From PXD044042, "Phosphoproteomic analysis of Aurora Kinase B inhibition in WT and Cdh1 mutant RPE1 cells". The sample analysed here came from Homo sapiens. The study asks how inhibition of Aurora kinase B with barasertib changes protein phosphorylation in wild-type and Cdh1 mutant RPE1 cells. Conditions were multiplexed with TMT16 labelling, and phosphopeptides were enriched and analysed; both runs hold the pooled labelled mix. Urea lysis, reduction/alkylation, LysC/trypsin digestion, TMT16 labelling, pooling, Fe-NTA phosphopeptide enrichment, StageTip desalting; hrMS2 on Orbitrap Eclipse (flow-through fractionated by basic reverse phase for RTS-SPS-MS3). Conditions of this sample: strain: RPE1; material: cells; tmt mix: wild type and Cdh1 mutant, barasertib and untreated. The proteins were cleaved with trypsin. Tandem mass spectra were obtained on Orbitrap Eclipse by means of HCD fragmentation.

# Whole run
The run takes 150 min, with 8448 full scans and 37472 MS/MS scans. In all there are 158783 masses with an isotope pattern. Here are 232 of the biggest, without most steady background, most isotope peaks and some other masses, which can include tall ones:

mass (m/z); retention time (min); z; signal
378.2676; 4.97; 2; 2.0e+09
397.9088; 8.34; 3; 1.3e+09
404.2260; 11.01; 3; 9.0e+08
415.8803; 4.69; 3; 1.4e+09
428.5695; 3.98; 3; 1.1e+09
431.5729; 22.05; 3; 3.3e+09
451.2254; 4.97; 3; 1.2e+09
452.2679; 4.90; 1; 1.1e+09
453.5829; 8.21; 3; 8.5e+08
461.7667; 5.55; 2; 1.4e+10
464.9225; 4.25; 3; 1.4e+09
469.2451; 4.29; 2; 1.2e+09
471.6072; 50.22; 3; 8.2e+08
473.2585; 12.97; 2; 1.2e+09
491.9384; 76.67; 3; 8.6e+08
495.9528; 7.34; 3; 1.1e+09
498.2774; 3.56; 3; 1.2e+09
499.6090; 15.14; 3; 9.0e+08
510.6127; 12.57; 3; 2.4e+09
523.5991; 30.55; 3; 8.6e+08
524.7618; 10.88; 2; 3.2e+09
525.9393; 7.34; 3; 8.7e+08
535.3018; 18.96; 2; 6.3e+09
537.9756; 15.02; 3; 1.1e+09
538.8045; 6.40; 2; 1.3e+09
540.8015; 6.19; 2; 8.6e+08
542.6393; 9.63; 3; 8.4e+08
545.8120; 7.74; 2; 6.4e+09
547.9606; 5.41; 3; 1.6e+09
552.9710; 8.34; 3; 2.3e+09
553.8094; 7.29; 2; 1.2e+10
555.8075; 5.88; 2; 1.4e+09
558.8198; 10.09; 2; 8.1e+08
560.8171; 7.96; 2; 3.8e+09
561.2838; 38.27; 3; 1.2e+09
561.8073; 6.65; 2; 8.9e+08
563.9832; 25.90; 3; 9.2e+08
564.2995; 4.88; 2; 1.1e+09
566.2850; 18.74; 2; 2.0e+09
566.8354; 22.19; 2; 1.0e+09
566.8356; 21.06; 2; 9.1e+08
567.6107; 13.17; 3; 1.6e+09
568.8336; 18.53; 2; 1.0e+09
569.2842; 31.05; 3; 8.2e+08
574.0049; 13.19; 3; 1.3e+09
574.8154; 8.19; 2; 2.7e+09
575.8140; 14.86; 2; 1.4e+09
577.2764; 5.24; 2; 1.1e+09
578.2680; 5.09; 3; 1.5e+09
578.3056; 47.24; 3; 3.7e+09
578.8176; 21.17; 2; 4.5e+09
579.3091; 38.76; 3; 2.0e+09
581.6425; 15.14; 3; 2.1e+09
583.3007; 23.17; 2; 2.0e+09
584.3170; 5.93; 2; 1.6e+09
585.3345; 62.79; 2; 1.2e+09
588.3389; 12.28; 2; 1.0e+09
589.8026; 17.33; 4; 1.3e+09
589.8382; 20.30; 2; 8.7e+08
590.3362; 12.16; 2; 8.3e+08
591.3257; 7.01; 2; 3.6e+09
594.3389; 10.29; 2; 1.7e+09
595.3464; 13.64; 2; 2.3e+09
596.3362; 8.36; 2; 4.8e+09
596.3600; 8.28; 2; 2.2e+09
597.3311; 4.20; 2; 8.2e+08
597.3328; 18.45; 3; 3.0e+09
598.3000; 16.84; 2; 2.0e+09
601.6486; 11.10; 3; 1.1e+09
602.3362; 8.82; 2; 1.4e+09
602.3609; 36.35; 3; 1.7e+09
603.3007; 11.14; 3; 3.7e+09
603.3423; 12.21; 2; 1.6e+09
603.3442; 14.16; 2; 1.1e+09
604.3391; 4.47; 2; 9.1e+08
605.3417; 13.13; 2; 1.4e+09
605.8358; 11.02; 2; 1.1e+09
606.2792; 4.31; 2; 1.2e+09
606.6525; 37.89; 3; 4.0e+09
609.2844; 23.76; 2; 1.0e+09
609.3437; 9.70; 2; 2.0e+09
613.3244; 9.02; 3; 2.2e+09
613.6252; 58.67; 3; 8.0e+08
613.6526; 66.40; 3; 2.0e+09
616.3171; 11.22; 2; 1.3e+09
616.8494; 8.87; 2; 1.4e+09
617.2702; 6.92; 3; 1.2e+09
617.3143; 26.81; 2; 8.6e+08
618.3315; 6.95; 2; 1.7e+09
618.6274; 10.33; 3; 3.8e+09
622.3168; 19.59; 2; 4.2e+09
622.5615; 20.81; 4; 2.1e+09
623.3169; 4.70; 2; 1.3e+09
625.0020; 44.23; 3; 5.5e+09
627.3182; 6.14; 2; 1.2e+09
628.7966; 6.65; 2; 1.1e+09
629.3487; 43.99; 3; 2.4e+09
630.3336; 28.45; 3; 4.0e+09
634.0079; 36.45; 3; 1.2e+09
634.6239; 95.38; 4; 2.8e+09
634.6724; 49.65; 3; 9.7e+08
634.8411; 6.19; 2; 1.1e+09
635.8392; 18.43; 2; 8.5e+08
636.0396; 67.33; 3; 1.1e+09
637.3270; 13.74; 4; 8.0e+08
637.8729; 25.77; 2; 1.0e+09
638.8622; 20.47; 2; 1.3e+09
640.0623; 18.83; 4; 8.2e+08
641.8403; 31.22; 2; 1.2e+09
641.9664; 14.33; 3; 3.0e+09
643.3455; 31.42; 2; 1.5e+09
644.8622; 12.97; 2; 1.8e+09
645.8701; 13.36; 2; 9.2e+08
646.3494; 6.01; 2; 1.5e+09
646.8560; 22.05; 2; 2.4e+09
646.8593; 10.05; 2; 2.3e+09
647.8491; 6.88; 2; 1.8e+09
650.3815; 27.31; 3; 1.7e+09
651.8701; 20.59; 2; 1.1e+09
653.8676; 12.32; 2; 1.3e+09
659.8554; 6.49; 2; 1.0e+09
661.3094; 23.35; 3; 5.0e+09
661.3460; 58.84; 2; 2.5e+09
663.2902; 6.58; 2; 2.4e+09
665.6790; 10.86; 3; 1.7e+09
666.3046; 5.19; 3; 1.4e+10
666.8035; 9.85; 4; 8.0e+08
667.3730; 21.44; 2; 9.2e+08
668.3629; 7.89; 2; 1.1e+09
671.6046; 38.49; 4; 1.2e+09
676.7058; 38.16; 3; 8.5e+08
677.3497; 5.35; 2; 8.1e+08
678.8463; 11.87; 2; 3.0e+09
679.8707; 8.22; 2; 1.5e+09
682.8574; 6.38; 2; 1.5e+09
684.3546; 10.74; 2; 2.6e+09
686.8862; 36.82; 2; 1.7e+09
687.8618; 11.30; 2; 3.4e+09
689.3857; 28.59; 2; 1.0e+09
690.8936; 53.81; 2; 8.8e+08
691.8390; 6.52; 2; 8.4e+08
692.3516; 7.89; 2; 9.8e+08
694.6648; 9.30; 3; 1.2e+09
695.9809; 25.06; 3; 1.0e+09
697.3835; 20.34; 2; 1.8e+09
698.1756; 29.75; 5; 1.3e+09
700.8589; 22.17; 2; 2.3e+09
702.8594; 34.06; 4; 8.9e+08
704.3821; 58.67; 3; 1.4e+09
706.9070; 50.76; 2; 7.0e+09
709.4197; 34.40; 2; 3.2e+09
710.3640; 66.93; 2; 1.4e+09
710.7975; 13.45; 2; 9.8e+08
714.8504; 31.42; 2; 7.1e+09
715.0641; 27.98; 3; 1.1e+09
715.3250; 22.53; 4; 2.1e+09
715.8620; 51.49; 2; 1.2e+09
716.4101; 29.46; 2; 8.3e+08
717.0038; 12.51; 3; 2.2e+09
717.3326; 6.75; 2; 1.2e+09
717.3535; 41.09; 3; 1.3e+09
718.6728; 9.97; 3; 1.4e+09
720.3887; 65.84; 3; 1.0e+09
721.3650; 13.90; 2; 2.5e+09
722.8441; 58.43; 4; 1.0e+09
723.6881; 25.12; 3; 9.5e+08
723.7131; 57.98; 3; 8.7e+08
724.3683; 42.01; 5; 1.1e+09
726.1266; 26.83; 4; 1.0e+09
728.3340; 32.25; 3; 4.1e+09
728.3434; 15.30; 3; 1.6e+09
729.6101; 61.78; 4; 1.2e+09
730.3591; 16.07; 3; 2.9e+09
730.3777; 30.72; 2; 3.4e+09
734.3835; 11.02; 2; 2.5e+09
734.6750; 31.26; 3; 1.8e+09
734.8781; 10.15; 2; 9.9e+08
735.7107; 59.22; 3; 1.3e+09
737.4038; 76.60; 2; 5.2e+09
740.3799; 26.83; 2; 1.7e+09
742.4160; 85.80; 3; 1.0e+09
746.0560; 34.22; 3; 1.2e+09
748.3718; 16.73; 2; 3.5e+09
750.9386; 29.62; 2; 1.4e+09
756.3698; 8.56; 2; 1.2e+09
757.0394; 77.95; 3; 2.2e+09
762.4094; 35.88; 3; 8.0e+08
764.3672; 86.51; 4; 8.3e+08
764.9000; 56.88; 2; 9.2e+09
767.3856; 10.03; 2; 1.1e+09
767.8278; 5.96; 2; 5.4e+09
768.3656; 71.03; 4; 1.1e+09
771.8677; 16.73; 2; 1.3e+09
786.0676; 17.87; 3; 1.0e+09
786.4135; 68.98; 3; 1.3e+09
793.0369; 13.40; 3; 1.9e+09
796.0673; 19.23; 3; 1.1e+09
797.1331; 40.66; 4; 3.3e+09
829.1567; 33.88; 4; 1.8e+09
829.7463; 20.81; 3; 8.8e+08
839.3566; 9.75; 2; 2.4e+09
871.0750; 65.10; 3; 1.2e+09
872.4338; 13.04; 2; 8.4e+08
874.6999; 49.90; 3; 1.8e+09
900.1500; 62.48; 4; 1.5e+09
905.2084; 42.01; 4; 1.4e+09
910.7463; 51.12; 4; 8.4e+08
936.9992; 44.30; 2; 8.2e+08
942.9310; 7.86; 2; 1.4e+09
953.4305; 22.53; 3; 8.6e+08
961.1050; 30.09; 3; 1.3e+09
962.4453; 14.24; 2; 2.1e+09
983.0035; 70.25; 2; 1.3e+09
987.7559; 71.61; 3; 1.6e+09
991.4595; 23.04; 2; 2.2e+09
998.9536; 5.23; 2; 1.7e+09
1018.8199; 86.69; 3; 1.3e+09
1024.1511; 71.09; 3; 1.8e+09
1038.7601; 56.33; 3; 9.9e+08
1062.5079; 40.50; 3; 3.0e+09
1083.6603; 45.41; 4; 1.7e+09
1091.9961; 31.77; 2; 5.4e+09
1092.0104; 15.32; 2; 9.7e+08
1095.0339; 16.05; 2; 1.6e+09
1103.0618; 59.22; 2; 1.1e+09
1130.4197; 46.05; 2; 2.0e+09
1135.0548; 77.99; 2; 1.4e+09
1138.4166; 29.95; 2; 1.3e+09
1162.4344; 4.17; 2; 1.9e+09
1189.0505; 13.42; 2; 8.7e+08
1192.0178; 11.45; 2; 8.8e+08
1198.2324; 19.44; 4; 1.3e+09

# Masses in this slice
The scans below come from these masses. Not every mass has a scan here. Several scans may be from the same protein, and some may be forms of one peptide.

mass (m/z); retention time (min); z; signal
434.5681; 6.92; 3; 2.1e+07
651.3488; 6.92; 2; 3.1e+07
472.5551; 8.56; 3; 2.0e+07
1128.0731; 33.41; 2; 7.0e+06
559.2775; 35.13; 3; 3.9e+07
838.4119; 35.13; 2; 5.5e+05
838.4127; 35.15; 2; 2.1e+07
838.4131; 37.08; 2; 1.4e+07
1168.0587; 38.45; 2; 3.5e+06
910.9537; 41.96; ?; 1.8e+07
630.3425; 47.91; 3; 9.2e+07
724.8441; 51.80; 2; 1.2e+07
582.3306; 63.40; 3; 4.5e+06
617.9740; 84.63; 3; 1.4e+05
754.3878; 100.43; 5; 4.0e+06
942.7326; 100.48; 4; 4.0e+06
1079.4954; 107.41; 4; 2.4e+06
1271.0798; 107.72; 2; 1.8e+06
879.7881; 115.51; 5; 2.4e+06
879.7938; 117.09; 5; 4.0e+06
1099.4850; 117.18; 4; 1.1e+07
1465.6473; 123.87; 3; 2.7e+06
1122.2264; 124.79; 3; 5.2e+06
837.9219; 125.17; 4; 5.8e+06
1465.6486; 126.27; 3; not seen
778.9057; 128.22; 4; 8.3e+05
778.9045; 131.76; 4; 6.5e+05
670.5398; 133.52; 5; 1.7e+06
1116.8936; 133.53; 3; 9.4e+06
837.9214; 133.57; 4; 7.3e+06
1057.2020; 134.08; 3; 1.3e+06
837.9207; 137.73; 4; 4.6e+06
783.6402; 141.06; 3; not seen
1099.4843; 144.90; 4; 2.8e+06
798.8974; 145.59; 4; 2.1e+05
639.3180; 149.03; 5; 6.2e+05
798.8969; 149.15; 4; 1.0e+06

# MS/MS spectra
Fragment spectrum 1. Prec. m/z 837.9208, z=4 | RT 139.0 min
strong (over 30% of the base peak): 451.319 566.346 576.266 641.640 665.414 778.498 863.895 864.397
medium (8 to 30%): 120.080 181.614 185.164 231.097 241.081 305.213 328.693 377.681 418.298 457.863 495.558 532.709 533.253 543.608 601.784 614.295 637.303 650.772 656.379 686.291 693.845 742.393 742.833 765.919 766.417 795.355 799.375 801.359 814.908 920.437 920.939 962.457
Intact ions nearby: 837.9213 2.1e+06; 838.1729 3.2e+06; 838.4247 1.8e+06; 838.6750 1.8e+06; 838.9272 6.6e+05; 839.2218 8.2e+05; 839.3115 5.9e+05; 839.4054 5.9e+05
Assignment: (tmtpro)-RGS(ph)S(ph)PDVHALLEITEESDAVLVDK(tmtpro) 0.99
From: Caveolae-associated protein 1 (CAVIN1, Q6NZI2)
Fragment matches: y1 451.32, y2 566.35, y3 665.41, y4 778.50, b6²⁺ 532.71, b8²⁺ 650.77, b9²⁺ 686.29, b9³⁺ 457.86, b10²⁺ 742.83, b10³⁺ 495.56, b11²⁺ 799.38, b11³⁺ 533.25, b12²⁺ 863.90, b12³⁺ 576.27, b13²⁺ 920.44, b4-H3PO4²⁺ 377.68, b8-H3PO4²⁺ 601.78, b9-H3PO4²⁺ 637.30, b10-H3PO4²⁺ 693.85, b12-H3PO4²⁺ 814.91, b14-NH3²⁺ 962.46, int TE 231.10, whole tag 305.21, b12²⁺ iso1 864.40, b13²⁺ iso1 920.94

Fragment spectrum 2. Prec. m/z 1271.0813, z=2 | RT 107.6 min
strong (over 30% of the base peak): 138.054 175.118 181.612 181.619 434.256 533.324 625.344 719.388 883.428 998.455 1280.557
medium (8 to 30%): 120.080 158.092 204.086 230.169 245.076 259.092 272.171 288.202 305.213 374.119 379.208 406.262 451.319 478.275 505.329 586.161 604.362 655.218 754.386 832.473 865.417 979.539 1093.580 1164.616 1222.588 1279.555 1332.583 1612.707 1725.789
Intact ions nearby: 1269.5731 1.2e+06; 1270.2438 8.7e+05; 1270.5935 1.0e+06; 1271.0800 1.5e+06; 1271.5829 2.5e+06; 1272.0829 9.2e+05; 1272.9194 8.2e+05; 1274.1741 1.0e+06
Assignment: (tmtpro)-EVADIFNAPS(ph)DDEEFVGFR 0.99
From: Cell division cycle-associated 7-like protein (CDCA7L, Q96GN5)
Fragment matches: y1 175.12, y3 379.21, y4 478.28, y5 625.34, y6 754.39, y7 883.43, y8 998.46, b1 434.26, b2 533.32, b3 604.36, b4 719.39, b5 832.47, b6 979.54, b7 1093.58, b8 1164.62, y1-NH3 158.09, y7-H2O 865.42, y11-H3PO4 1279.56, a1 406.26, a2 505.33, int DE 245.08, int EE 259.09, int DEE 374.12, imm. F 120.08, whole tag 305.21, y11-H3PO4 iso1 1280.56

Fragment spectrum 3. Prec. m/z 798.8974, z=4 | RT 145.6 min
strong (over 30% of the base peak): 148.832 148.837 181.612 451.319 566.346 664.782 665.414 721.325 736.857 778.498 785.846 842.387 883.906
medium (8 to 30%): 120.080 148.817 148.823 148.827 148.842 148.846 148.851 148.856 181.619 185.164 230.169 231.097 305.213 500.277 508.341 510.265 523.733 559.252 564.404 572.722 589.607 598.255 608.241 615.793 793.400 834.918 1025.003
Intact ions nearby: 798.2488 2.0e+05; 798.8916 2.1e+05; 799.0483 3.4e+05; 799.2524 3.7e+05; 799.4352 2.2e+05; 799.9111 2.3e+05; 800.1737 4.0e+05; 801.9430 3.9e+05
Against scan 1, the neutral mass is about 156.09 Da lighter. The peaks in common include that scan's y1, y2, y3 and y4. Moved by the same mass, divided by the ion's charge: scan 1's b8²⁺ to 572.72 (b7²⁺ here), b9²⁺ to 608.24 (b8²⁺ here), b10²⁺ to 664.78 (b9²⁺ here), b11²⁺ to 721.33 (b10²⁺ here), b12²⁺ to 785.85 (b11²⁺ here).
Assignment: (tmtpro)-GS(ph)S(ph)PDVHALLEITEESDAVLVDK(tmtpro) 0.99
From: Caveolae-associated protein 1 (CAVIN1, Q6NZI2)
Fragment matches: y1 451.32, y2 566.35, y3 665.41, y4 778.50, b7²⁺ 572.72, b8²⁺ 608.24, b9²⁺ 664.78, b10²⁺ 721.33, b11²⁺ 785.85, b12²⁺ 842.39, b3-H3PO4 598.26, b7-H3PO4²⁺ 523.73, b8-H3PO4²⁺ 559.25, b9-H3PO4²⁺ 615.79, b11-H3PO4²⁺ 736.86, b12-H3PO4²⁺ 793.40, b13-H2O²⁺ 883.91, int TE 231.10, whole tag 305.21

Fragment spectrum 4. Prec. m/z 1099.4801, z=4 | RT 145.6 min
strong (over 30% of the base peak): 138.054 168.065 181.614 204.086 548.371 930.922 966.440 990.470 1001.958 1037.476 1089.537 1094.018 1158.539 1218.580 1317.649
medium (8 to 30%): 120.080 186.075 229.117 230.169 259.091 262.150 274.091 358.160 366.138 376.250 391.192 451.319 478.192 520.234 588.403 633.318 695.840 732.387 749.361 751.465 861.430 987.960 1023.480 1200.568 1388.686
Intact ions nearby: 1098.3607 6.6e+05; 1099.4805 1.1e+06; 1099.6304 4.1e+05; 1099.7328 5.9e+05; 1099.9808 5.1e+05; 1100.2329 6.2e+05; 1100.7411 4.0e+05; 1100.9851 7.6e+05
Assignment: (tmtpro)-EGEELGEGERPEEDAAALELS(ph)S(ph)DEAVEVEEVIEESR 0.99
From: Caveolae-associated protein 1 (CAVIN1, Q6NZI2)
Fragment matches: y2 262.15, y3 391.19, y4 520.23, y5 633.32, y6 732.39, y7 861.43, y8 990.47, y9 1089.54, y10 1218.58, y11 1317.65, y12 1388.69, b4 749.36, b10²⁺ 695.84, b14²⁺ 930.92, b15²⁺ 966.44, b16²⁺ 1001.96, b17²⁺ 1037.48, b18²⁺ 1094.02, b19²⁺ 1158.54, y10-H2O 1200.57, int VE 229.12, int EE 259.09, int EVE 358.16

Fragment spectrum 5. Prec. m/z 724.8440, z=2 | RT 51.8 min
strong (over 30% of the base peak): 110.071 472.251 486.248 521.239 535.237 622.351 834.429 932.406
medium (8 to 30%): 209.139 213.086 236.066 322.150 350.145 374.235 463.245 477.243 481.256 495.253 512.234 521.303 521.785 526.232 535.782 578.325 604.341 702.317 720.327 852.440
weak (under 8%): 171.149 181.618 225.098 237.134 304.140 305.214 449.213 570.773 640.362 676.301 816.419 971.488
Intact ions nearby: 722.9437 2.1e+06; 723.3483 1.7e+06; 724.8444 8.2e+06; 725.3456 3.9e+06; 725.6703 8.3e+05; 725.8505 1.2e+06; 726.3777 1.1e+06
Assignment: (tmtpro)-S(ph)FTPDHVVY 0.98
From: Caveolae-associated protein 1 (CAVIN1, Q6NZI2)
Fragment matches: b3 720.33, b5 932.41, b6²⁺ 535.24, b2-H3PO4 521.30, b3-H3PO4 622.35, b3-H2O 702.32, b5-H3PO4 834.43, b6-H3PO4 971.49, b6-H3PO4²⁺ 486.25, b6-H2O²⁺ 526.23, b7-H3PO4²⁺ 535.78, int HV-CO 209.14, int PD 213.09, int HV 237.13, int PDH 350.15, int PDHV 449.21, imm. H 110.07, whole tag 305.21

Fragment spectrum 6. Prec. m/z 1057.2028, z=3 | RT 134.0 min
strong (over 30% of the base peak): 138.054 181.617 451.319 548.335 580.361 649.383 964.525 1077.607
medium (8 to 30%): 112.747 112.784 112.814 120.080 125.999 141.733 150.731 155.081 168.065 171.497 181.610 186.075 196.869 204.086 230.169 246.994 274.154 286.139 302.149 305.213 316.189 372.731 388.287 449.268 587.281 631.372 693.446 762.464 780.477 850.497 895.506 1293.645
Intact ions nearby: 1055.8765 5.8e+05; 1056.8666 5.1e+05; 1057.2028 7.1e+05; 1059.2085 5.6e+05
Assignment: unknown

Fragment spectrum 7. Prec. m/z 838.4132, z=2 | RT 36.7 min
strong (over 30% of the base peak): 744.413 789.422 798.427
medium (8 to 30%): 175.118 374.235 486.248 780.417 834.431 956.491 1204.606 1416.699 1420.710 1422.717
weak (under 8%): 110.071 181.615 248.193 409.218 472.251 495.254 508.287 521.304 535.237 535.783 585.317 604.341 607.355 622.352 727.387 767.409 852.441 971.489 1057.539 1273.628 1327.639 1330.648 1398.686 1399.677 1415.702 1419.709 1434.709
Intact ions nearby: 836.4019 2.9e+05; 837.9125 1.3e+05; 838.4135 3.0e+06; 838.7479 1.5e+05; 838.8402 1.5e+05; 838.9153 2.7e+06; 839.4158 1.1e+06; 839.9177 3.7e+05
Assignment: (tmtpro)-S(ph)FTPDHVVYAR 0.99
From: Caveolae-associated protein 1 (CAVIN1, Q6NZI2)
Fragment matches: y1 175.12, y3 409.22, y4 508.29, y5 607.36, y6 744.41, y8 956.49, y9 1057.54, y10 1204.61, b6²⁺ 535.24, y6-NH3 727.39, b2-H3PO4 521.30, b3-H3PO4 622.35, b5-H3PO4 834.43, b6-H3PO4 971.49, b6-H3PO4²⁺ 486.25, b7-H3PO4²⁺ 535.78, b8-H3PO4²⁺ 585.32, prec-H3PO4²⁺ 789.42, imm. H 110.07

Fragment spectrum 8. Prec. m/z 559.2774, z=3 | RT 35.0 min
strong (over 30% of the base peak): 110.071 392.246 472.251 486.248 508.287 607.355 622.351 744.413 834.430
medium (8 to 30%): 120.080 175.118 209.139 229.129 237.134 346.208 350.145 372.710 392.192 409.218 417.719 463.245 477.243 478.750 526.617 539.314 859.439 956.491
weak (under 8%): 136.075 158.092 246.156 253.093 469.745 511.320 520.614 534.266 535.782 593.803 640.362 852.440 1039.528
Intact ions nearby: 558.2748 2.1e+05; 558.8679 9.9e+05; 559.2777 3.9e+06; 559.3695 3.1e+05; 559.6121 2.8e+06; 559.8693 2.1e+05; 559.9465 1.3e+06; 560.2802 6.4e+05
Same neutral mass as scan 7, in a different charge state, but 2 min earlier. A modification may sit on another residue here, which would move the fragments between the two sites. Recurring here: scan 7's y1, y3, y4, y5, y6 and y8.
Assignment: (tmtpro)-SFT(ph)PDHVVYAR 0.99
From: Caveolae-associated protein 1 (CAVIN1, Q6NZI2)
Fragment matches: y1 175.12, y2 246.16, y3 409.22, y4 508.29, y5 607.36, y6 744.41, y6²⁺ 372.71, y7 859.44, y8 956.49, y8²⁺ 478.75, b1 392.25, b2 539.31, y1-NH3 158.09, y2-NH3 229.13, y3-NH3 392.19, y8-H2O²⁺ 469.75, y9-H3PO4 1039.53, y10-H3PO4²⁺ 593.80, b3-H3PO4 622.35, b5-H3PO4 834.43, b6-H3PO4²⁺ 486.25, b7-H3PO4²⁺ 535.78, a2 511.32, prec-H3PO4³⁺ 526.62, int HV-CO 209.14, int HV 237.13, int DH 253.09, int PDH 350.15, imm. H 110.07, imm. F 120.08, imm. Y 136.08

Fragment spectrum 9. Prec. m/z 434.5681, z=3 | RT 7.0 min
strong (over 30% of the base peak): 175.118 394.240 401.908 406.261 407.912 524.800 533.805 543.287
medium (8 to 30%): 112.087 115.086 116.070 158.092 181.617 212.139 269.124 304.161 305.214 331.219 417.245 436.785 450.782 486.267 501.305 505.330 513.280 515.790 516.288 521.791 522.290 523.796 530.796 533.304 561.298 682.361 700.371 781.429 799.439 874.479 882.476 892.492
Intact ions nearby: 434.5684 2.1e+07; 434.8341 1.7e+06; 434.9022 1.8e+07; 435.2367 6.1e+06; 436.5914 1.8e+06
Assignment: (tmtpro)-TVRGS(ph)LER 0.98
From: Caveolae-associated protein 1 (CAVIN1, Q6NZI2)
Fragment matches: y1 175.12, y2 304.16, y3 417.25, b1 406.26, b2 505.33, b3²⁺ 331.22, y1-NH3 158.09, y4-H3PO4 486.27, y5-H3PO4 543.29, b5-H3PO4²⁺ 394.24, b6-H3PO4²⁺ 450.78, prec-H3PO4³⁺ 401.91, imm. R-NH3 112.09, whole tag 305.21

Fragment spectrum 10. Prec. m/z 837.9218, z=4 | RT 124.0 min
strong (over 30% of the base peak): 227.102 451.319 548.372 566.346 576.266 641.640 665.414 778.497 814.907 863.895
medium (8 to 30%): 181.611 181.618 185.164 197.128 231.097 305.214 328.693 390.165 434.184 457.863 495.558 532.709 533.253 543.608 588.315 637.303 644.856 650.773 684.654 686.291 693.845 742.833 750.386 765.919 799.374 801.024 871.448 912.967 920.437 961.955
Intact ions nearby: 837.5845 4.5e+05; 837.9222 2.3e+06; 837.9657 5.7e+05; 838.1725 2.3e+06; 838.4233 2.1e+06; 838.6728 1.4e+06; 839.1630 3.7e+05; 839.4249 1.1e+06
The same precursor as scan 1, but 15 min earlier. Recurring here: scan 1's b11³⁺, b12²⁺, b12³⁺, b13²⁺, y1, y2, y3 and y4.
Assignment: (tmtpro)-RGS(ph)S(ph)PDVHALLEITEESDAVLVDK(tmtpro) 0.99
From: Caveolae-associated protein 1 (CAVIN1, Q6NZI2)
Fragment matches: y1 451.32, y2 566.35, y3 665.41, y4 778.50, b6²⁺ 532.71, b8²⁺ 650.77, b8³⁺ 434.18, b9²⁺ 686.29, b9³⁺ 457.86, b10²⁺ 742.83, b10³⁺ 495.56, b11²⁺ 799.37, b11³⁺ 533.25, b12²⁺ 863.90, b12³⁺ 576.27, b13²⁺ 920.44, b18³⁺ 801.02, b9-H3PO4²⁺ 637.30, b10-H3PO4²⁺ 693.85, b11-H3PO4²⁺ 750.39, b12-H3PO4²⁺ 814.91, b13-H3PO4²⁺ 871.45, b14-H2O²⁺ 961.96, int TE 231.10, whole tag 305.21

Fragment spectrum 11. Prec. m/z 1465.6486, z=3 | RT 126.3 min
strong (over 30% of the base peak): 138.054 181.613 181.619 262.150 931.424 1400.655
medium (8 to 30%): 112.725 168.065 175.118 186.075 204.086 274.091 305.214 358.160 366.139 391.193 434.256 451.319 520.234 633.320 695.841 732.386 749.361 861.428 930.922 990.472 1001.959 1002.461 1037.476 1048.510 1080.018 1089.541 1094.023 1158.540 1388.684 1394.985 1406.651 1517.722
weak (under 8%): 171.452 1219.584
Same neutral mass as scan 4, in a different charge state, but 19 min earlier. The peaks in common include that scan's y3, y4, y5, y6, y7, y8, y9 and y12.
Assignment: (tmtpro)-EGEELGEGERPEEDAAALELS(ph)S(ph)DEAVEVEEVIEESR 0.99
From: Caveolae-associated protein 1 (CAVIN1, Q6NZI2)
Fragment matches: y1 175.12, y2 262.15, y3 391.19, y4 520.23, y5 633.32, y6 732.39, y7 861.43, y8 990.47, y9 1089.54, y12 1388.68, y13 1517.72, b1 434.26, b4 749.36, b7 1048.51, b10²⁺ 695.84, b14²⁺ 930.92, b16²⁺ 1001.96, b17²⁺ 1037.48, b18²⁺ 1094.02, b19²⁺ 1158.54, int EVE 358.16, whole tag 305.21, b14²⁺ iso1 931.42, b16²⁺ iso1 1002.46

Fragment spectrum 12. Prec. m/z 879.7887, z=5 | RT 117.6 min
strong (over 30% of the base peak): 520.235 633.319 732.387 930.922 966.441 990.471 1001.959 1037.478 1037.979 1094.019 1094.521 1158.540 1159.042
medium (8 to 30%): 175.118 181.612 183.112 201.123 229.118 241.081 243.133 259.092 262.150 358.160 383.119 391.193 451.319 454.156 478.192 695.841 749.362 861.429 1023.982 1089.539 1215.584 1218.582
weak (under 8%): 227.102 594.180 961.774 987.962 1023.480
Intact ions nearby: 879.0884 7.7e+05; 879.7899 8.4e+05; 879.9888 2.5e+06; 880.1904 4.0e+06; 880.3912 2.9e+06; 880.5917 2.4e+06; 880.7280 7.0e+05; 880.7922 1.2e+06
Same neutral mass as scan 4, in a different charge state, but 28 min earlier. Shared peaks include that scan's y3, y4, y5, y6, y7, y8, y9 and y10.
Assignment: (tmtpro)-EGEELGEGERPEEDAAALELS(ph)S(ph)DEAVEVEEVIEESR 0.99
From: Caveolae-associated protein 1 (CAVIN1, Q6NZI2)
Fragment matches: y1 175.12, y2 262.15, y3 391.19, y4 520.24, y5 633.32, y6 732.39, y7 861.43, y8 990.47, y9 1089.54, y10 1218.58, b4 749.36, b10²⁺ 695.84, b14²⁺ 930.92, b15²⁺ 966.44, b16²⁺ 1001.96, b17²⁺ 1037.48, b18²⁺ 1094.02, b19²⁺ 1158.54, int VE-CO 201.12, int PE 227.10, int VE 229.12, int EE-H2O 241.08, int EL 243.13, int EE 259.09, int EVE 358.16, b17²⁺ iso1 1037.98, b18²⁺ iso1 1094.52, b19²⁺ iso1 1159.04

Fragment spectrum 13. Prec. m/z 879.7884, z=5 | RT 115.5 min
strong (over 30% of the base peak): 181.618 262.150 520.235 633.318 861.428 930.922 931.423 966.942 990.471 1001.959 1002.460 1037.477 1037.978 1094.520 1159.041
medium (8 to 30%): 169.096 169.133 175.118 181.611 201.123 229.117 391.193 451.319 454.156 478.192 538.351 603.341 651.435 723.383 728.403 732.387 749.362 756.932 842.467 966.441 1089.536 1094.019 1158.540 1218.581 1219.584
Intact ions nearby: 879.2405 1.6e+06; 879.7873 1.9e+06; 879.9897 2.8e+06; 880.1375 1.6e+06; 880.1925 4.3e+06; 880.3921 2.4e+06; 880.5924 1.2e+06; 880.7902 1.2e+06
The same precursor as scan 12, but 2 min earlier. Shared peaks include scan 12's y3, y4, y5, y6, y7, y8, y9 and y10.
Assignment: (tmtpro)-EGEELGEGERPEEDAAALELS(ph)S(ph)DEAVEVEEVIEESR 0.90
From: Caveolae-associated protein 1 (CAVIN1, Q6NZI2)
Fragment matches: y1 175.12, y2 262.15, y3 391.19, y4 520.24, y5 633.32, y6 732.39, y7 861.43, y8 990.47, y9 1089.54, y10 1218.58, b4 749.36, b14²⁺ 930.92, b15²⁺ 966.44, b16²⁺ 1001.96, b17²⁺ 1037.48, b18²⁺ 1094.02, b19²⁺ 1158.54, int VE-CO 201.12, int VE 229.12, b14²⁺ iso1 931.42, b15²⁺ iso1 966.94, b16²⁺ iso1 1002.46, b17²⁺ iso1 1037.98, b18²⁺ iso1 1094.52, b19²⁺ iso1 1159.04, y10 iso1 1219.58

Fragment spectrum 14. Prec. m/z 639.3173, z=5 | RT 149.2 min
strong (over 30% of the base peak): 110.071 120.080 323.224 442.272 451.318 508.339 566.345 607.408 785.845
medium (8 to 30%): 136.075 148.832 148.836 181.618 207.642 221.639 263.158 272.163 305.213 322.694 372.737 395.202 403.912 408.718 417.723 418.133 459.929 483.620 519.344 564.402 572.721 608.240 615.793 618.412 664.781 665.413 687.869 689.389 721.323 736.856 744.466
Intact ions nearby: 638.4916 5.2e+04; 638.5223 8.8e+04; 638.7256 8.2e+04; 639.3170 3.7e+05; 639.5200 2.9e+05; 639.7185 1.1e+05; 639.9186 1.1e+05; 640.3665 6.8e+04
Same neutral mass as scan 3, at another charge, but 4 min later. Shared peaks include scan 3's b7²⁺, b8²⁺, b9²⁺, b10²⁺, b11²⁺, y1, y2 and y3.
Assignment: (tmtpro)-GS(ph)S(ph)PDVHALLEITEESDAVLVDK(tmtpro) 0.90
From: Caveolae-associated protein 1 (CAVIN1, Q6NZI2)
Fragment matches: y1 451.32, y2 566.35, y3 665.41, b7²⁺ 572.72, b8²⁺ 608.24, b9²⁺ 664.78, b10²⁺ 721.32, b11²⁺ 785.85, b9-H3PO4²⁺ 615.79, b11-H3PO4²⁺ 736.86, imm. H 110.07, whole tag 305.21

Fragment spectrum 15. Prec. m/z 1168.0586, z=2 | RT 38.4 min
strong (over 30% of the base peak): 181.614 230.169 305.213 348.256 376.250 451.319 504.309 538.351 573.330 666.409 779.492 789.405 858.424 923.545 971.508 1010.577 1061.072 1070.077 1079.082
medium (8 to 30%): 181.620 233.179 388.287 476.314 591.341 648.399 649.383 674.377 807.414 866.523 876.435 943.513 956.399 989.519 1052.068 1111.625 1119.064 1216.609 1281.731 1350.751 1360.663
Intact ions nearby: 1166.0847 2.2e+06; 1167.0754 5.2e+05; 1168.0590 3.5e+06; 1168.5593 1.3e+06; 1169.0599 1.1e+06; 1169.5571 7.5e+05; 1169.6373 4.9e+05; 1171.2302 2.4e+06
Assignment: (tmtpro)-AQST(ph)DS(ph)LGTSGSLQSK(tmtpro) 0.40; else (tmtpro)-AQS(ph)TDS(ph)LGTSGSLQSK(tmtpro) 0.20; else (tmtpro)-AQST(ph)DSLGT(ph)SGSLQSK(tmtpro) 0.20; else (tmtpro)-AQS(ph)TDSLGT(ph)SGSLQSK(tmtpro) 0.10
Localization is not certain.
From: Rab GTPase-binding effector protein 1 (RABEP1, Q15276)
Fragment matches (first sequence): y1 451.32, y2 538.35, y3 666.41, y4 779.49, y5 866.52, y6 923.55, y7 1010.58, y8 1111.63, y10 1281.73, b1 376.25, b2 504.31, b3 591.34, y3-H2O 648.40, y3-NH3 649.38, y11-H3PO4 1350.75, b3-H2O 573.33, b4-H3PO4 674.38, b5-H3PO4 789.41, b6-H3PO4 956.40, a1 348.26, a2 476.31, prec-H3PO4²⁺ 1119.06, whole tag 305.21

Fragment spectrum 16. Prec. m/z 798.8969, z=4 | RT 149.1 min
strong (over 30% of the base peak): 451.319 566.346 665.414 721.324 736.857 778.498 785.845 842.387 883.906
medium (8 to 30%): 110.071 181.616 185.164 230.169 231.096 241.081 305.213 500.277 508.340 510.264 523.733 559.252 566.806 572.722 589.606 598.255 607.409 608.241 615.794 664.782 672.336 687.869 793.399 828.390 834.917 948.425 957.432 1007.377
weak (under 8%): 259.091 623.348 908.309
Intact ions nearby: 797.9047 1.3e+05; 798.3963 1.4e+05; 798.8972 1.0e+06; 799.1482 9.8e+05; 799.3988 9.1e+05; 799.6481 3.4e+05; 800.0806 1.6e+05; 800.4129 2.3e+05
The same precursor as scan 3, but 4 min later. Recurring here: that scan's b9²⁺, b10²⁺, b11²⁺, b12²⁺, y1, y2, y3 and y4.
Assignment: (tmtpro)-GS(ph)S(ph)PDVHALLEITEESDAVLVDK(tmtpro) 0.99
From: Caveolae-associated protein 1 (CAVIN1, Q6NZI2)
Fragment matches: y1 451.32, y2 566.35, y3 665.41, y4 778.50, b5 908.31, b6 1007.38, b7²⁺ 572.72, b8²⁺ 608.24, b9²⁺ 664.78, b10²⁺ 721.32, b11²⁺ 785.85, b12²⁺ 842.39, b14²⁺ 957.43, b3-H3PO4 598.26, b7-H3PO4²⁺ 523.73, b8-H3PO4²⁺ 559.25, b9-H3PO4²⁺ 615.79, b10-H3PO4²⁺ 672.34, b11-H3PO4²⁺ 736.86, b12-H3PO4²⁺ 793.40, b13-H2O²⁺ 883.91, b14-H2O²⁺ 948.43, int TE 231.10, int EE-H2O 241.08, int EE 259.09, imm. H 110.07, whole tag 305.21

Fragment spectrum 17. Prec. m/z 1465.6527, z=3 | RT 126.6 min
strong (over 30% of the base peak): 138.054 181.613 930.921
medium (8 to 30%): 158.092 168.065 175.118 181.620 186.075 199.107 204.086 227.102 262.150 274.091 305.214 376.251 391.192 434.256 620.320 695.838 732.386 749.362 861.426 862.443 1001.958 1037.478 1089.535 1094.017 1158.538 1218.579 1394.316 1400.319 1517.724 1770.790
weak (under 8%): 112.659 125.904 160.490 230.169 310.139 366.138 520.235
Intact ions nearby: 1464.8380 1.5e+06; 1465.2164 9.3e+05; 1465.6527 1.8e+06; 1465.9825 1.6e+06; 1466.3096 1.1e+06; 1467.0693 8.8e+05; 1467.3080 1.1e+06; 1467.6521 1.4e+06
Same precursor as scan 11 and at about the same time. Recurring here: scan 11's y1, y2, y3, y4, y6, y7, y9 and y13.
Assignment: (tmtpro)-EGEELGEGERPEEDAAALELS(ph)S(ph)DEAVEVEEVIEESR 0.90
From: Caveolae-associated protein 1 (CAVIN1, Q6NZI2)
Fragment matches: y1 175.12, y2 262.15, y3 391.19, y4 520.24, y6 732.39, y7 861.43, y9 1089.54, y10 1218.58, y13 1517.72, b1 434.26, b3 620.32, b4 749.36, b5 862.44, b10²⁺ 695.84, b14²⁺ 930.92, b16²⁺ 1001.96, b17²⁺ 1037.48, b18²⁺ 1094.02, b19²⁺ 1158.54, y1-NH3 158.09, int PE-CO 199.11, int PE 227.10, whole tag 305.21

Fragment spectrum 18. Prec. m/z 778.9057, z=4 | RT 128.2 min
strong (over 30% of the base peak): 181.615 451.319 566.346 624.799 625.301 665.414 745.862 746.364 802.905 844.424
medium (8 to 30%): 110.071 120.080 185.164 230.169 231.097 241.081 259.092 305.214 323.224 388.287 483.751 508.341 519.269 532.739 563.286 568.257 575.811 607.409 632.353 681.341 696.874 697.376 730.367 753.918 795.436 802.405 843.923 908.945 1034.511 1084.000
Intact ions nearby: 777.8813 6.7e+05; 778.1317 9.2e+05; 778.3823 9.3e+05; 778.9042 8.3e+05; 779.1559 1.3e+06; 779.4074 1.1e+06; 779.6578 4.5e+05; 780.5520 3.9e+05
Relative to scan 14, the neutral mass is about 79.96 Da lighter. Recurring here: scan 14's y1, y2 and y3. Shifted by that mass, divided by the ion's charge: scan 14's b7²⁺ to 532.74, b8²⁺ to 568.26, b9²⁺ to 624.80, b10²⁺ to 681.34, b11²⁺ to 745.86.
Assignment: (tmtpro)-GSS(ph)PDVHALLEITEESDAVLVDK(tmtpro) 0.75; else (tmtpro)-GS(ph)SPDVHALLEITEESDAVLVDK(tmtpro) 0.10
Localization is not certain.
From: Caveolae-associated protein 1 (CAVIN1, Q6NZI2)
Fragment matches (first sequence): y1 451.32, y2 566.35, y3 665.41, b7²⁺ 532.74, b8²⁺ 568.26, b9²⁺ 624.80, b10²⁺ 681.34, b11²⁺ 745.86, b12²⁺ 802.41, b5-H3PO4 730.37, b7-H3PO4²⁺ 483.75, b8-H3PO4²⁺ 519.27, b9-H3PO4²⁺ 575.81, b10-H3PO4²⁺ 632.35, b11-H3PO4²⁺ 696.87, b13-H2O²⁺ 843.92, int TE 231.10, int EE-H2O 241.08, int EE 259.09, imm. H 110.07, whole tag 305.21, b9²⁺ iso1 625.30, b11-H3PO4²⁺ iso1 697.38, b11²⁺ iso1 746.36, b12²⁺ iso1 802.91, b13-H2O²⁺ iso1 844.42

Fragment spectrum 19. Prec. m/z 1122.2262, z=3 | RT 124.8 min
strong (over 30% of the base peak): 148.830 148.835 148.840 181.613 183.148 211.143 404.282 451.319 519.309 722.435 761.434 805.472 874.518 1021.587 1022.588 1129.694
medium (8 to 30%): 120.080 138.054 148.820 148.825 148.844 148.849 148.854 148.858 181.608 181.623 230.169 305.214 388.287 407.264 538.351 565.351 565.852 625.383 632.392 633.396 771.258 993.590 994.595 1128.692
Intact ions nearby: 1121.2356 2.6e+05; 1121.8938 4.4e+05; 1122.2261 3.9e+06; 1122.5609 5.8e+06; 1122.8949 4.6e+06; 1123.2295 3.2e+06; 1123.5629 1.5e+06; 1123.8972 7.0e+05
Assignment: (tmtpro)-VDLELFPSPDM(ox)EC(cam)ADVPLLT(ph)PSSK(tmtpro) 0.98
From: Protein C-ets-1 (ETS1, P14921)
Fragment matches: y1 451.32, y2 538.35, y3 625.38, y4 722.44, b1 404.28, b2 519.31, b3 632.39, b4 761.43, b5 874.52, b6 1021.59, y5-H3PO4 805.47, y8-H3PO4 1128.69, a6 993.59, int PL-CO 183.15, int PL 211.14, imm. F 120.08, whole tag 305.21

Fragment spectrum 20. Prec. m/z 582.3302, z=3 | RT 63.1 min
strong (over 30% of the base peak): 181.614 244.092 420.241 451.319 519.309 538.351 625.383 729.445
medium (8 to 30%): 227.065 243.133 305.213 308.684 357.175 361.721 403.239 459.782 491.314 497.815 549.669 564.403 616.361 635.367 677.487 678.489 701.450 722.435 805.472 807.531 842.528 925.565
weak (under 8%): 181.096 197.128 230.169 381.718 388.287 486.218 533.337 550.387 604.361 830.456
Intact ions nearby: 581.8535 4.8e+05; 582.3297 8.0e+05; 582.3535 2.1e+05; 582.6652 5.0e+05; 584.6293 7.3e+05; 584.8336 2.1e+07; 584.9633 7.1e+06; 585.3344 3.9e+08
Against scan 19, this peptide measures about 1619.69 Da lighter. Recurring here: scan 19's y1, y2, y3 and y4.
Assignment: (tmtpro)-DVPLLT(ph)PSSK(tmtpro) 0.99
From: Protein C-ets-1 (ETS1, P14921)
Fragment matches: y1 451.32, y2 538.35, y3 625.38, y4 722.44, y4²⁺ 361.72, b1 420.24, b2 519.31, b3 616.36, b4 729.45, b5 842.53, y5-H3PO4 805.47, y5-H3PO4²⁺ 403.24, y6-H3PO4²⁺ 459.78, b6-H3PO4 925.57, a2 491.31, a4 701.45, prec-H3PO4³⁺ 549.67, int VP 197.13, whole tag 305.21

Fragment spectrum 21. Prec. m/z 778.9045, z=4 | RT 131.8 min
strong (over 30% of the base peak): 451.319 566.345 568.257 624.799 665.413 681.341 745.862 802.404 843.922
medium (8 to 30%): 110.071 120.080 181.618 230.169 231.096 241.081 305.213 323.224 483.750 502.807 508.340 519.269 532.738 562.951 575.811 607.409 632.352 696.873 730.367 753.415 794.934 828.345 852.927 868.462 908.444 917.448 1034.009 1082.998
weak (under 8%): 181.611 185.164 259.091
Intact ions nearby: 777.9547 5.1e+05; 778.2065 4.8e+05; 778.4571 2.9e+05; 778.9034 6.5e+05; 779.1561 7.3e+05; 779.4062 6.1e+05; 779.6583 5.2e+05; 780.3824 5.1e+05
Relative to scan 14, the neutral mass is about 79.96 Da lighter. The peaks in common include scan 14's y1, y2 and y3. Moved by the same mass, divided by the ion's charge: that scan's b7²⁺ to 532.74, b8²⁺ to 568.26, b9²⁺ to 624.80, b10²⁺ to 681.34, b11²⁺ to 745.86.
Assignment: (tmtpro)-GSS(ph)PDVHALLEITEESDAVLVDK(tmtpro) 0.85; else (tmtpro)-GS(ph)SPDVHALLEITEESDAVLVDK(tmtpro) 0.15
Localization is not certain.
From: Caveolae-associated protein 1 (CAVIN1, Q6NZI2)
Fragment matches (first sequence): y1 451.32, y2 566.35, y3 665.41, b5 828.35, b7²⁺ 532.74, b8²⁺ 568.26, b9²⁺ 624.80, b10²⁺ 681.34, b11²⁺ 745.86, b12²⁺ 802.40, b13²⁺ 852.93, b14²⁺ 917.45, b17²⁺ 1083.00, b5-H3PO4 730.37, b7-H3PO4²⁺ 483.75, b8-H3PO4²⁺ 519.27, b9-H3PO4²⁺ 575.81, b10-H3PO4²⁺ 632.35, b11-H3PO4²⁺ 696.87, b12-H3PO4²⁺ 753.42, b13-H2O²⁺ 843.92, b14-H3PO4²⁺ 868.46, b14-H2O²⁺ 908.44, b17-H3PO4²⁺ 1034.01, int TE 231.10, int EE-H2O 241.08, int EE 259.09, imm. H 110.07, whole tag 305.21

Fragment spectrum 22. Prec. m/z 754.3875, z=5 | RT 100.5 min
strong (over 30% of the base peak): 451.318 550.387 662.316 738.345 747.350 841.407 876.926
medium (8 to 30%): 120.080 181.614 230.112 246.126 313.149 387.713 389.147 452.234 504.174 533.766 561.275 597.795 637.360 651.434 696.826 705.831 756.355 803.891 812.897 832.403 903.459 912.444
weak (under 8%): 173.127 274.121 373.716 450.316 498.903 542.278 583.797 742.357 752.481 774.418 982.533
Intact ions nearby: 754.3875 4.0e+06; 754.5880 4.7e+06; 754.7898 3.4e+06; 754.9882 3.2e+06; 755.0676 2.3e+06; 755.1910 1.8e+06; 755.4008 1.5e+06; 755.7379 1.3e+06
Assignment: (tmtpro)-GQFHEYQESTIGAAFLTQTVC(cam)LDDTTVK(tmtpro) 0.99
From: Ras-related protein Rab-5C (RAB5C, P51148)
Fragment matches: y1 451.32, y2 550.39, y3 651.43, y4 752.48, y6 982.53, b3 637.36, b4 774.42, b4²⁺ 387.71, b5 903.46, b5²⁺ 452.23, b6²⁺ 533.77, b7²⁺ 597.80, b8²⁺ 662.32, b9²⁺ 705.83, b10²⁺ 756.36, b11²⁺ 812.90, b12²⁺ 841.41, b13²⁺ 876.93, b14²⁺ 912.44, b9-H2O²⁺ 696.83, b10-H2O²⁺ 747.35, b11-H2O²⁺ 803.89, b12-H2O²⁺ 832.40, int TQ 230.11, int C(cam)L-CO 246.13, int C(cam)L 274.12, int C(cam)LD 389.15, int C(cam)LDD 504.17, imm. F 120.08

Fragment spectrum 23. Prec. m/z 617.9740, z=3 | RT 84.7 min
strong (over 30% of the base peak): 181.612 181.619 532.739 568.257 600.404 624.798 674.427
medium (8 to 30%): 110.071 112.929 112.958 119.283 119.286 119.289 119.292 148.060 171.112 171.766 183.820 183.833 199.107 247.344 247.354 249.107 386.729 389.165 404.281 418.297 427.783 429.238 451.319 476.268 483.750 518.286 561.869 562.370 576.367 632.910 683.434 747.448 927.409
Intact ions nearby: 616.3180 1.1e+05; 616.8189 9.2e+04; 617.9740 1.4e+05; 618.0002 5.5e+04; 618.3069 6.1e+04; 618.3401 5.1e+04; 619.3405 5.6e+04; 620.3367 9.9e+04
Against scan 21, the neutral mass is about 1260.69 Da lighter. Recurring here: scan 21's b7²⁺, b8²⁺ and b9²⁺.
Assignment: (tmtpro)-GSS(ph)PDVHALLEITE 0.80; else (tmtpro)-GS(ph)SPDVHALLEITE 0.15
Localization is not certain.
From: Caveolae-associated protein 1 (CAVIN1, Q6NZI2)
Fragment matches (first sequence): y1 148.06, y2 249.11, b6 927.41, b7²⁺ 532.74, b8²⁺ 568.26, b9²⁺ 624.80, b3-H3PO4 518.29, b7-H3PO4²⁺ 483.75, imm. H 110.07

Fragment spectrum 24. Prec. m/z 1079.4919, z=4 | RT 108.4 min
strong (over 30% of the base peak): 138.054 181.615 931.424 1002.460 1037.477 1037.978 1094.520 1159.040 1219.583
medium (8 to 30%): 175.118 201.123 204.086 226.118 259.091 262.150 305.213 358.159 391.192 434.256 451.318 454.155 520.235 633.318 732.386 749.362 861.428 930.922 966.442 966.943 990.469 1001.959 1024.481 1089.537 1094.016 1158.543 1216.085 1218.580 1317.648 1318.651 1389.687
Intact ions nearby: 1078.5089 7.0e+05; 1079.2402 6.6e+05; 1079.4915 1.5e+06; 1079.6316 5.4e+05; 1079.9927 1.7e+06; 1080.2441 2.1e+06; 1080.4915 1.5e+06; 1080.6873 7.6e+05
Relative to scan 4, the neutral mass is about 79.95 Da lighter. Shared peaks include scan 4's y4, y5, y6, y7, y8, y9, y10 and y11.
Assignment: (tmtpro)-EGEELGEGERPEEDAAALELSS(ph)DEAVEVEEVIEESR 0.60; else (tmtpro)-EGEELGEGERPEEDAAALELS(ph)SDEAVEVEEVIEESR 0.40
Localization is not certain.
From: Caveolae-associated protein 1 (CAVIN1, Q6NZI2)
Fragment matches (first sequence): y1 175.12, y2 262.15, y3 391.19, y4 520.24, y5 633.32, y6 732.39, y7 861.43, y8 990.47, y9 1089.54, y10 1218.58, y11 1317.65, b1 434.26, b4 749.36, b14²⁺ 930.92, b15²⁺ 966.44, b16²⁺ 1001.96, b17²⁺ 1037.48, b18²⁺ 1094.02, b19²⁺ 1158.54, int EVE 358.16, whole tag 305.21, b14²⁺ iso1 931.42, b15²⁺ iso1 966.94, b16²⁺ iso1 1002.46, b17²⁺ iso1 1037.98, y10 iso1 1219.58, y11 iso1 1318.65

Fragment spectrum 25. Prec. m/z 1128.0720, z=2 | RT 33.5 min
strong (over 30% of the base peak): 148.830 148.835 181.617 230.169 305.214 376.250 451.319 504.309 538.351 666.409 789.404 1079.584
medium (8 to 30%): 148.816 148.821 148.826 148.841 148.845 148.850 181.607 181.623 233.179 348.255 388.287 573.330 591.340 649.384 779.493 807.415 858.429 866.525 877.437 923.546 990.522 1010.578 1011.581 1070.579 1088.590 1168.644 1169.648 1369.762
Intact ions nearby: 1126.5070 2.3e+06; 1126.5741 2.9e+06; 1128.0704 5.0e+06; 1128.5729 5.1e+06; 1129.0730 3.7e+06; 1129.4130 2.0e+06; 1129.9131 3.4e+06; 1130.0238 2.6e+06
Assignment: (tmtpro)-AQSTDS(ph)LGTSGSLQSK(tmtpro) 0.90; else (tmtpro)-AQST(ph)DSLGTSGSLQSK(tmtpro) 0.10
Localization is not certain.
From: Rab GTPase-binding effector protein 1 (RABEP1, Q15276)
Fragment matches (first sequence): y1 451.32, y2 538.35, y3 666.41, y4 779.49, y5 866.53, y6 923.55, y7 1010.58, y9 1168.64, b1 376.25, b2 504.31, b3 591.34, b5 807.42, y3-NH3 649.38, b3-H2O 573.33, b5-H2O 789.40, a1 348.26, whole tag 305.21, y7 iso1 1011.58, y9 iso1 1169.65

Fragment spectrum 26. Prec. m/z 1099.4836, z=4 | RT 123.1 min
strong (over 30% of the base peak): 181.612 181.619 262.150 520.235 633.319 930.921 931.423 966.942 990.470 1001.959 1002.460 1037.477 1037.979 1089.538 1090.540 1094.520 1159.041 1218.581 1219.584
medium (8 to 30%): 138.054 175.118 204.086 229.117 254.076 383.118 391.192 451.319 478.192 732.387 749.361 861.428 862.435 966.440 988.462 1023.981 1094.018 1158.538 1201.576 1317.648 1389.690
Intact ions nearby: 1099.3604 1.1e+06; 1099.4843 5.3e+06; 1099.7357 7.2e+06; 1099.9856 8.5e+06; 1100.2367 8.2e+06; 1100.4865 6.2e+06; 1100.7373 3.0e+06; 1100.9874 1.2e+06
The same neutral mass as scan 13, in a different charge state, but 8 min later. Shared peaks include scan 13's y3, y4, y5, y6, y7, y8, y9 and y10.
Assignment: (tmtpro)-EGEELGEGERPEEDAAALELS(ph)S(ph)DEAVEVEEVIEESR 0.99
From: Caveolae-associated protein 1 (CAVIN1, Q6NZI2)
Fragment matches: y1 175.12, y2 262.15, y3 391.19, y4 520.24, y5 633.32, y6 732.39, y7 861.43, y8 990.47, y9 1089.54, y10 1218.58, y11 1317.65, b4 749.36, b14²⁺ 930.92, b15²⁺ 966.44, b16²⁺ 1001.96, b17²⁺ 1037.48, b18²⁺ 1094.02, b19²⁺ 1158.54, int VE 229.12, b14²⁺ iso1 931.42, b15²⁺ iso1 966.94, b16²⁺ iso1 1002.46, b17²⁺ iso1 1037.98, y9 iso1 1090.54, b18²⁺ iso1 1094.52, y10 iso1 1219.58

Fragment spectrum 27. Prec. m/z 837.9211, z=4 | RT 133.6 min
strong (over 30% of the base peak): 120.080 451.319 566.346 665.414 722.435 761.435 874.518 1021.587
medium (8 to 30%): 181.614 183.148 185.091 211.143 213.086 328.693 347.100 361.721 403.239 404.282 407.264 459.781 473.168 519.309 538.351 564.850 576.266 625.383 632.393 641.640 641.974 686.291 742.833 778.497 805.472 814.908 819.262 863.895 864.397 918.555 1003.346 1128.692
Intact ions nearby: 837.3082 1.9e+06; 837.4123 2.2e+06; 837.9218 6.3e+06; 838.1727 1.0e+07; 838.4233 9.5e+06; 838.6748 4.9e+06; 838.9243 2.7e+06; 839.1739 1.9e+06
Relative to scan 19, this peptide measures about 16.00 Da lighter. Recurring here: scan 19's b3, b4, b5, b6, y1, y2, y3 and y4.
Assignment: (tmtpro)-VDLELFPSPDMEC(cam)ADVPLLT(ph)PSSK(tmtpro) 0.99
From: Protein C-ets-1 (ETS1, P14921)
Fragment matches: y1 451.32, y2 538.35, y3 625.38, y4 722.44, y4²⁺ 361.72, b1 404.28, b2 519.31, b3 632.39, b4 761.44, b5 874.52, b6 1021.59, y5-H3PO4 805.47, y5-H3PO4²⁺ 403.24, y6-H3PO4 918.56, y6-H3PO4²⁺ 459.78, y8-H3PO4 1128.69, y8-H3PO4²⁺ 564.85, int PL-CO 183.15, int PS 185.09, int PL 211.14, int PD 213.09, int C(cam)AD 347.10, int PDME 473.17, imm. F 120.08

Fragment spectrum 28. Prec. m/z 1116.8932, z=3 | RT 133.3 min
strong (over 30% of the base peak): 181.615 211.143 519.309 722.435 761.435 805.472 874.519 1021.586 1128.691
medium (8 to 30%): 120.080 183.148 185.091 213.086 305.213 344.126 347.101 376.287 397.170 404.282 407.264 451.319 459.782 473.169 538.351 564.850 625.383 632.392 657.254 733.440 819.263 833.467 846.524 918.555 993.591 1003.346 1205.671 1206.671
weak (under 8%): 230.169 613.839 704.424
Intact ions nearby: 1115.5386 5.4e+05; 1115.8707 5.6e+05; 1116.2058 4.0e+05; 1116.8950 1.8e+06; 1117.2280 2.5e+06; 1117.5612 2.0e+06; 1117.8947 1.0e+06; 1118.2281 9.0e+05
Same neutral mass as scan 27, at another charge and at about the same time. Shared peaks include scan 27's b3, b4, b5, b6, y1, y2, y3 and y4.
Assignment: (tmtpro)-VDLELFPSPDMEC(cam)ADVPLLT(ph)PSSK(tmtpro) 0.99
From: Protein C-ets-1 (ETS1, P14921)
Fragment matches: y1 451.32, y2 538.35, y3 625.38, y4 722.44, y8²⁺ 613.84, b1 404.28, b2 519.31, b3 632.39, b4 761.44, b5 874.52, b6 1021.59, b8 1205.67, y4-H2O 704.42, y5-H3PO4 805.47, y6-H3PO4 918.56, y6-H3PO4²⁺ 459.78, y8-H3PO4 1128.69, y8-H3PO4²⁺ 564.85, a1 376.29, a4 733.44, a5 846.52, a6 993.59, int PL-CO 183.15, int PS 185.09, int PL 211.14, int PD 213.09, int PDM 344.13, int C(cam)AD 347.10, int PSPD 397.17, int PDME 473.17, int PSPDME 657.25, imm. F 120.08, whole tag 305.21, b8 iso1 1206.67

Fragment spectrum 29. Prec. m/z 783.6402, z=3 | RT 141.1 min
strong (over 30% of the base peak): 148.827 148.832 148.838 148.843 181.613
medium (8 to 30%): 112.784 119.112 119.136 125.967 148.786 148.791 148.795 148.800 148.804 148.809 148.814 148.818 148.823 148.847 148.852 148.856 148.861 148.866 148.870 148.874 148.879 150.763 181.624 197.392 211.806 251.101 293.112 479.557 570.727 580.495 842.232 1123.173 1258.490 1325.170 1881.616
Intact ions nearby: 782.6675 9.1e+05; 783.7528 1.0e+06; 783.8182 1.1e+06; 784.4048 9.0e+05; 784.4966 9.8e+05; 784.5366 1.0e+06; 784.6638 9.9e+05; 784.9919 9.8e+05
Assignment: no peptide assigned

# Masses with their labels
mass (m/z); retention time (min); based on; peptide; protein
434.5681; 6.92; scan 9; (tmtpro)-TVRGS(ph)LER; CAVIN1
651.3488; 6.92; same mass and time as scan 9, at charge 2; (tmtpro)-TVRGS(ph)LER; CAVIN1
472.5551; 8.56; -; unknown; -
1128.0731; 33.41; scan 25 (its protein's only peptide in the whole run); (tmtpro)-AQSTDS(ph)LGTSGSLQSK(tmtpro) (site uncertain); RABEP1 (rests on one peptide)
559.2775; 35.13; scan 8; (tmtpro)-SFT(ph)PDHVVYAR; CAVIN1
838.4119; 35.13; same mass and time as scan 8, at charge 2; (tmtpro)-SFT(ph)PDHVVYAR; CAVIN1
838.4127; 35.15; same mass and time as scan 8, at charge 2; (tmtpro)-SFT(ph)PDHVVYAR; CAVIN1
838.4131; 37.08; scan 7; (tmtpro)-S(ph)FTPDHVVYAR; CAVIN1
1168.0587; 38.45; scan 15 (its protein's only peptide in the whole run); (tmtpro)-AQST(ph)DS(ph)LGTSGSLQSK(tmtpro) (site uncertain); RABEP1 (rests on one peptide)
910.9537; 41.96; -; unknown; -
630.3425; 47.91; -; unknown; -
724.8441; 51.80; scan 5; (tmtpro)-S(ph)FTPDHVVY; CAVIN1
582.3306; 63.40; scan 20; (tmtpro)-DVPLLT(ph)PSSK(tmtpro); ETS1
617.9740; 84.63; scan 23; (tmtpro)-GSS(ph)PDVHALLEITE (site uncertain); CAVIN1
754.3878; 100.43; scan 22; (tmtpro)-GQFHEYQESTIGAAFLTQTVC(cam)LDDTTVK(tmtpro); RAB5C
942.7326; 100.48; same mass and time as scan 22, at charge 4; (tmtpro)-GQFHEYQESTIGAAFLTQTVC(cam)LDDTTVK(tmtpro); RAB5C
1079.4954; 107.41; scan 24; (tmtpro)-EGEELGEGERPEEDAAALELSS(ph)DEAVEVEEVIEESR (site uncertain); CAVIN1
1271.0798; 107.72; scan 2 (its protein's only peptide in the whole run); (tmtpro)-EVADIFNAPS(ph)DDEEFVGFR; CDCA7L (rests on one peptide)
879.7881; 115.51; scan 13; (tmtpro)-EGEELGEGERPEEDAAALELS(ph)S(ph)DEAVEVEEVIEESR; CAVIN1
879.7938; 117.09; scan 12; (tmtpro)-EGEELGEGERPEEDAAALELS(ph)S(ph)DEAVEVEEVIEESR; CAVIN1
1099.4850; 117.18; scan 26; (tmtpro)-EGEELGEGERPEEDAAALELS(ph)S(ph)DEAVEVEEVIEESR; CAVIN1
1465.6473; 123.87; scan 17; (tmtpro)-EGEELGEGERPEEDAAALELS(ph)S(ph)DEAVEVEEVIEESR; CAVIN1
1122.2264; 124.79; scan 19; (tmtpro)-VDLELFPSPDM(ox)EC(cam)ADVPLLT(ph)PSSK(tmtpro); ETS1
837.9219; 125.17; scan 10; (tmtpro)-RGS(ph)S(ph)PDVHALLEITEESDAVLVDK(tmtpro); CAVIN1
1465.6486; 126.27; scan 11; (tmtpro)-EGEELGEGERPEEDAAALELS(ph)S(ph)DEAVEVEEVIEESR; CAVIN1
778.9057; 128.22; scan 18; (tmtpro)-GSS(ph)PDVHALLEITEESDAVLVDK(tmtpro) (site uncertain); CAVIN1
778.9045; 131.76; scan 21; (tmtpro)-GSS(ph)PDVHALLEITEESDAVLVDK(tmtpro) (site uncertain); CAVIN1
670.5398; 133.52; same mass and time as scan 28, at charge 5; (tmtpro)-VDLELFPSPDMEC(cam)ADVPLLT(ph)PSSK(tmtpro); ETS1
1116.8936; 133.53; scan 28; (tmtpro)-VDLELFPSPDMEC(cam)ADVPLLT(ph)PSSK(tmtpro); ETS1
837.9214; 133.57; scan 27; (tmtpro)-VDLELFPSPDMEC(cam)ADVPLLT(ph)PSSK(tmtpro); ETS1
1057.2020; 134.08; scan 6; unknown; -
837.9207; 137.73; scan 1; (tmtpro)-RGS(ph)S(ph)PDVHALLEITEESDAVLVDK(tmtpro); CAVIN1
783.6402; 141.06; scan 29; unknown; -
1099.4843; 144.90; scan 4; (tmtpro)-EGEELGEGERPEEDAAALELS(ph)S(ph)DEAVEVEEVIEESR; CAVIN1
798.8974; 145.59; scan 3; (tmtpro)-GS(ph)S(ph)PDVHALLEITEESDAVLVDK(tmtpro); CAVIN1
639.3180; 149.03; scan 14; (tmtpro)-GS(ph)S(ph)PDVHALLEITEESDAVLVDK(tmtpro); CAVIN1
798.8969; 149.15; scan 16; (tmtpro)-GS(ph)S(ph)PDVHALLEITEESDAVLVDK(tmtpro); CAVIN1

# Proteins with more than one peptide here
- Scans 1, 3, 4, 5, 7, 8, 9, 10, 11, 12, 13, 14, 16, 17, 18, 21, 23, 24 and 26: 7 peptides of Caveolae-associated protein 1 (CAVIN1, Q6NZI2). These scans cover residues 123-130, 182-217, 300-310 and 363-386 of its 390 residues.
- Scans 19, 20, 27 and 28: 2 peptides of Protein C-ets-1 (ETS1, P14921). These scans cover residues 19-42 of its 441 residues.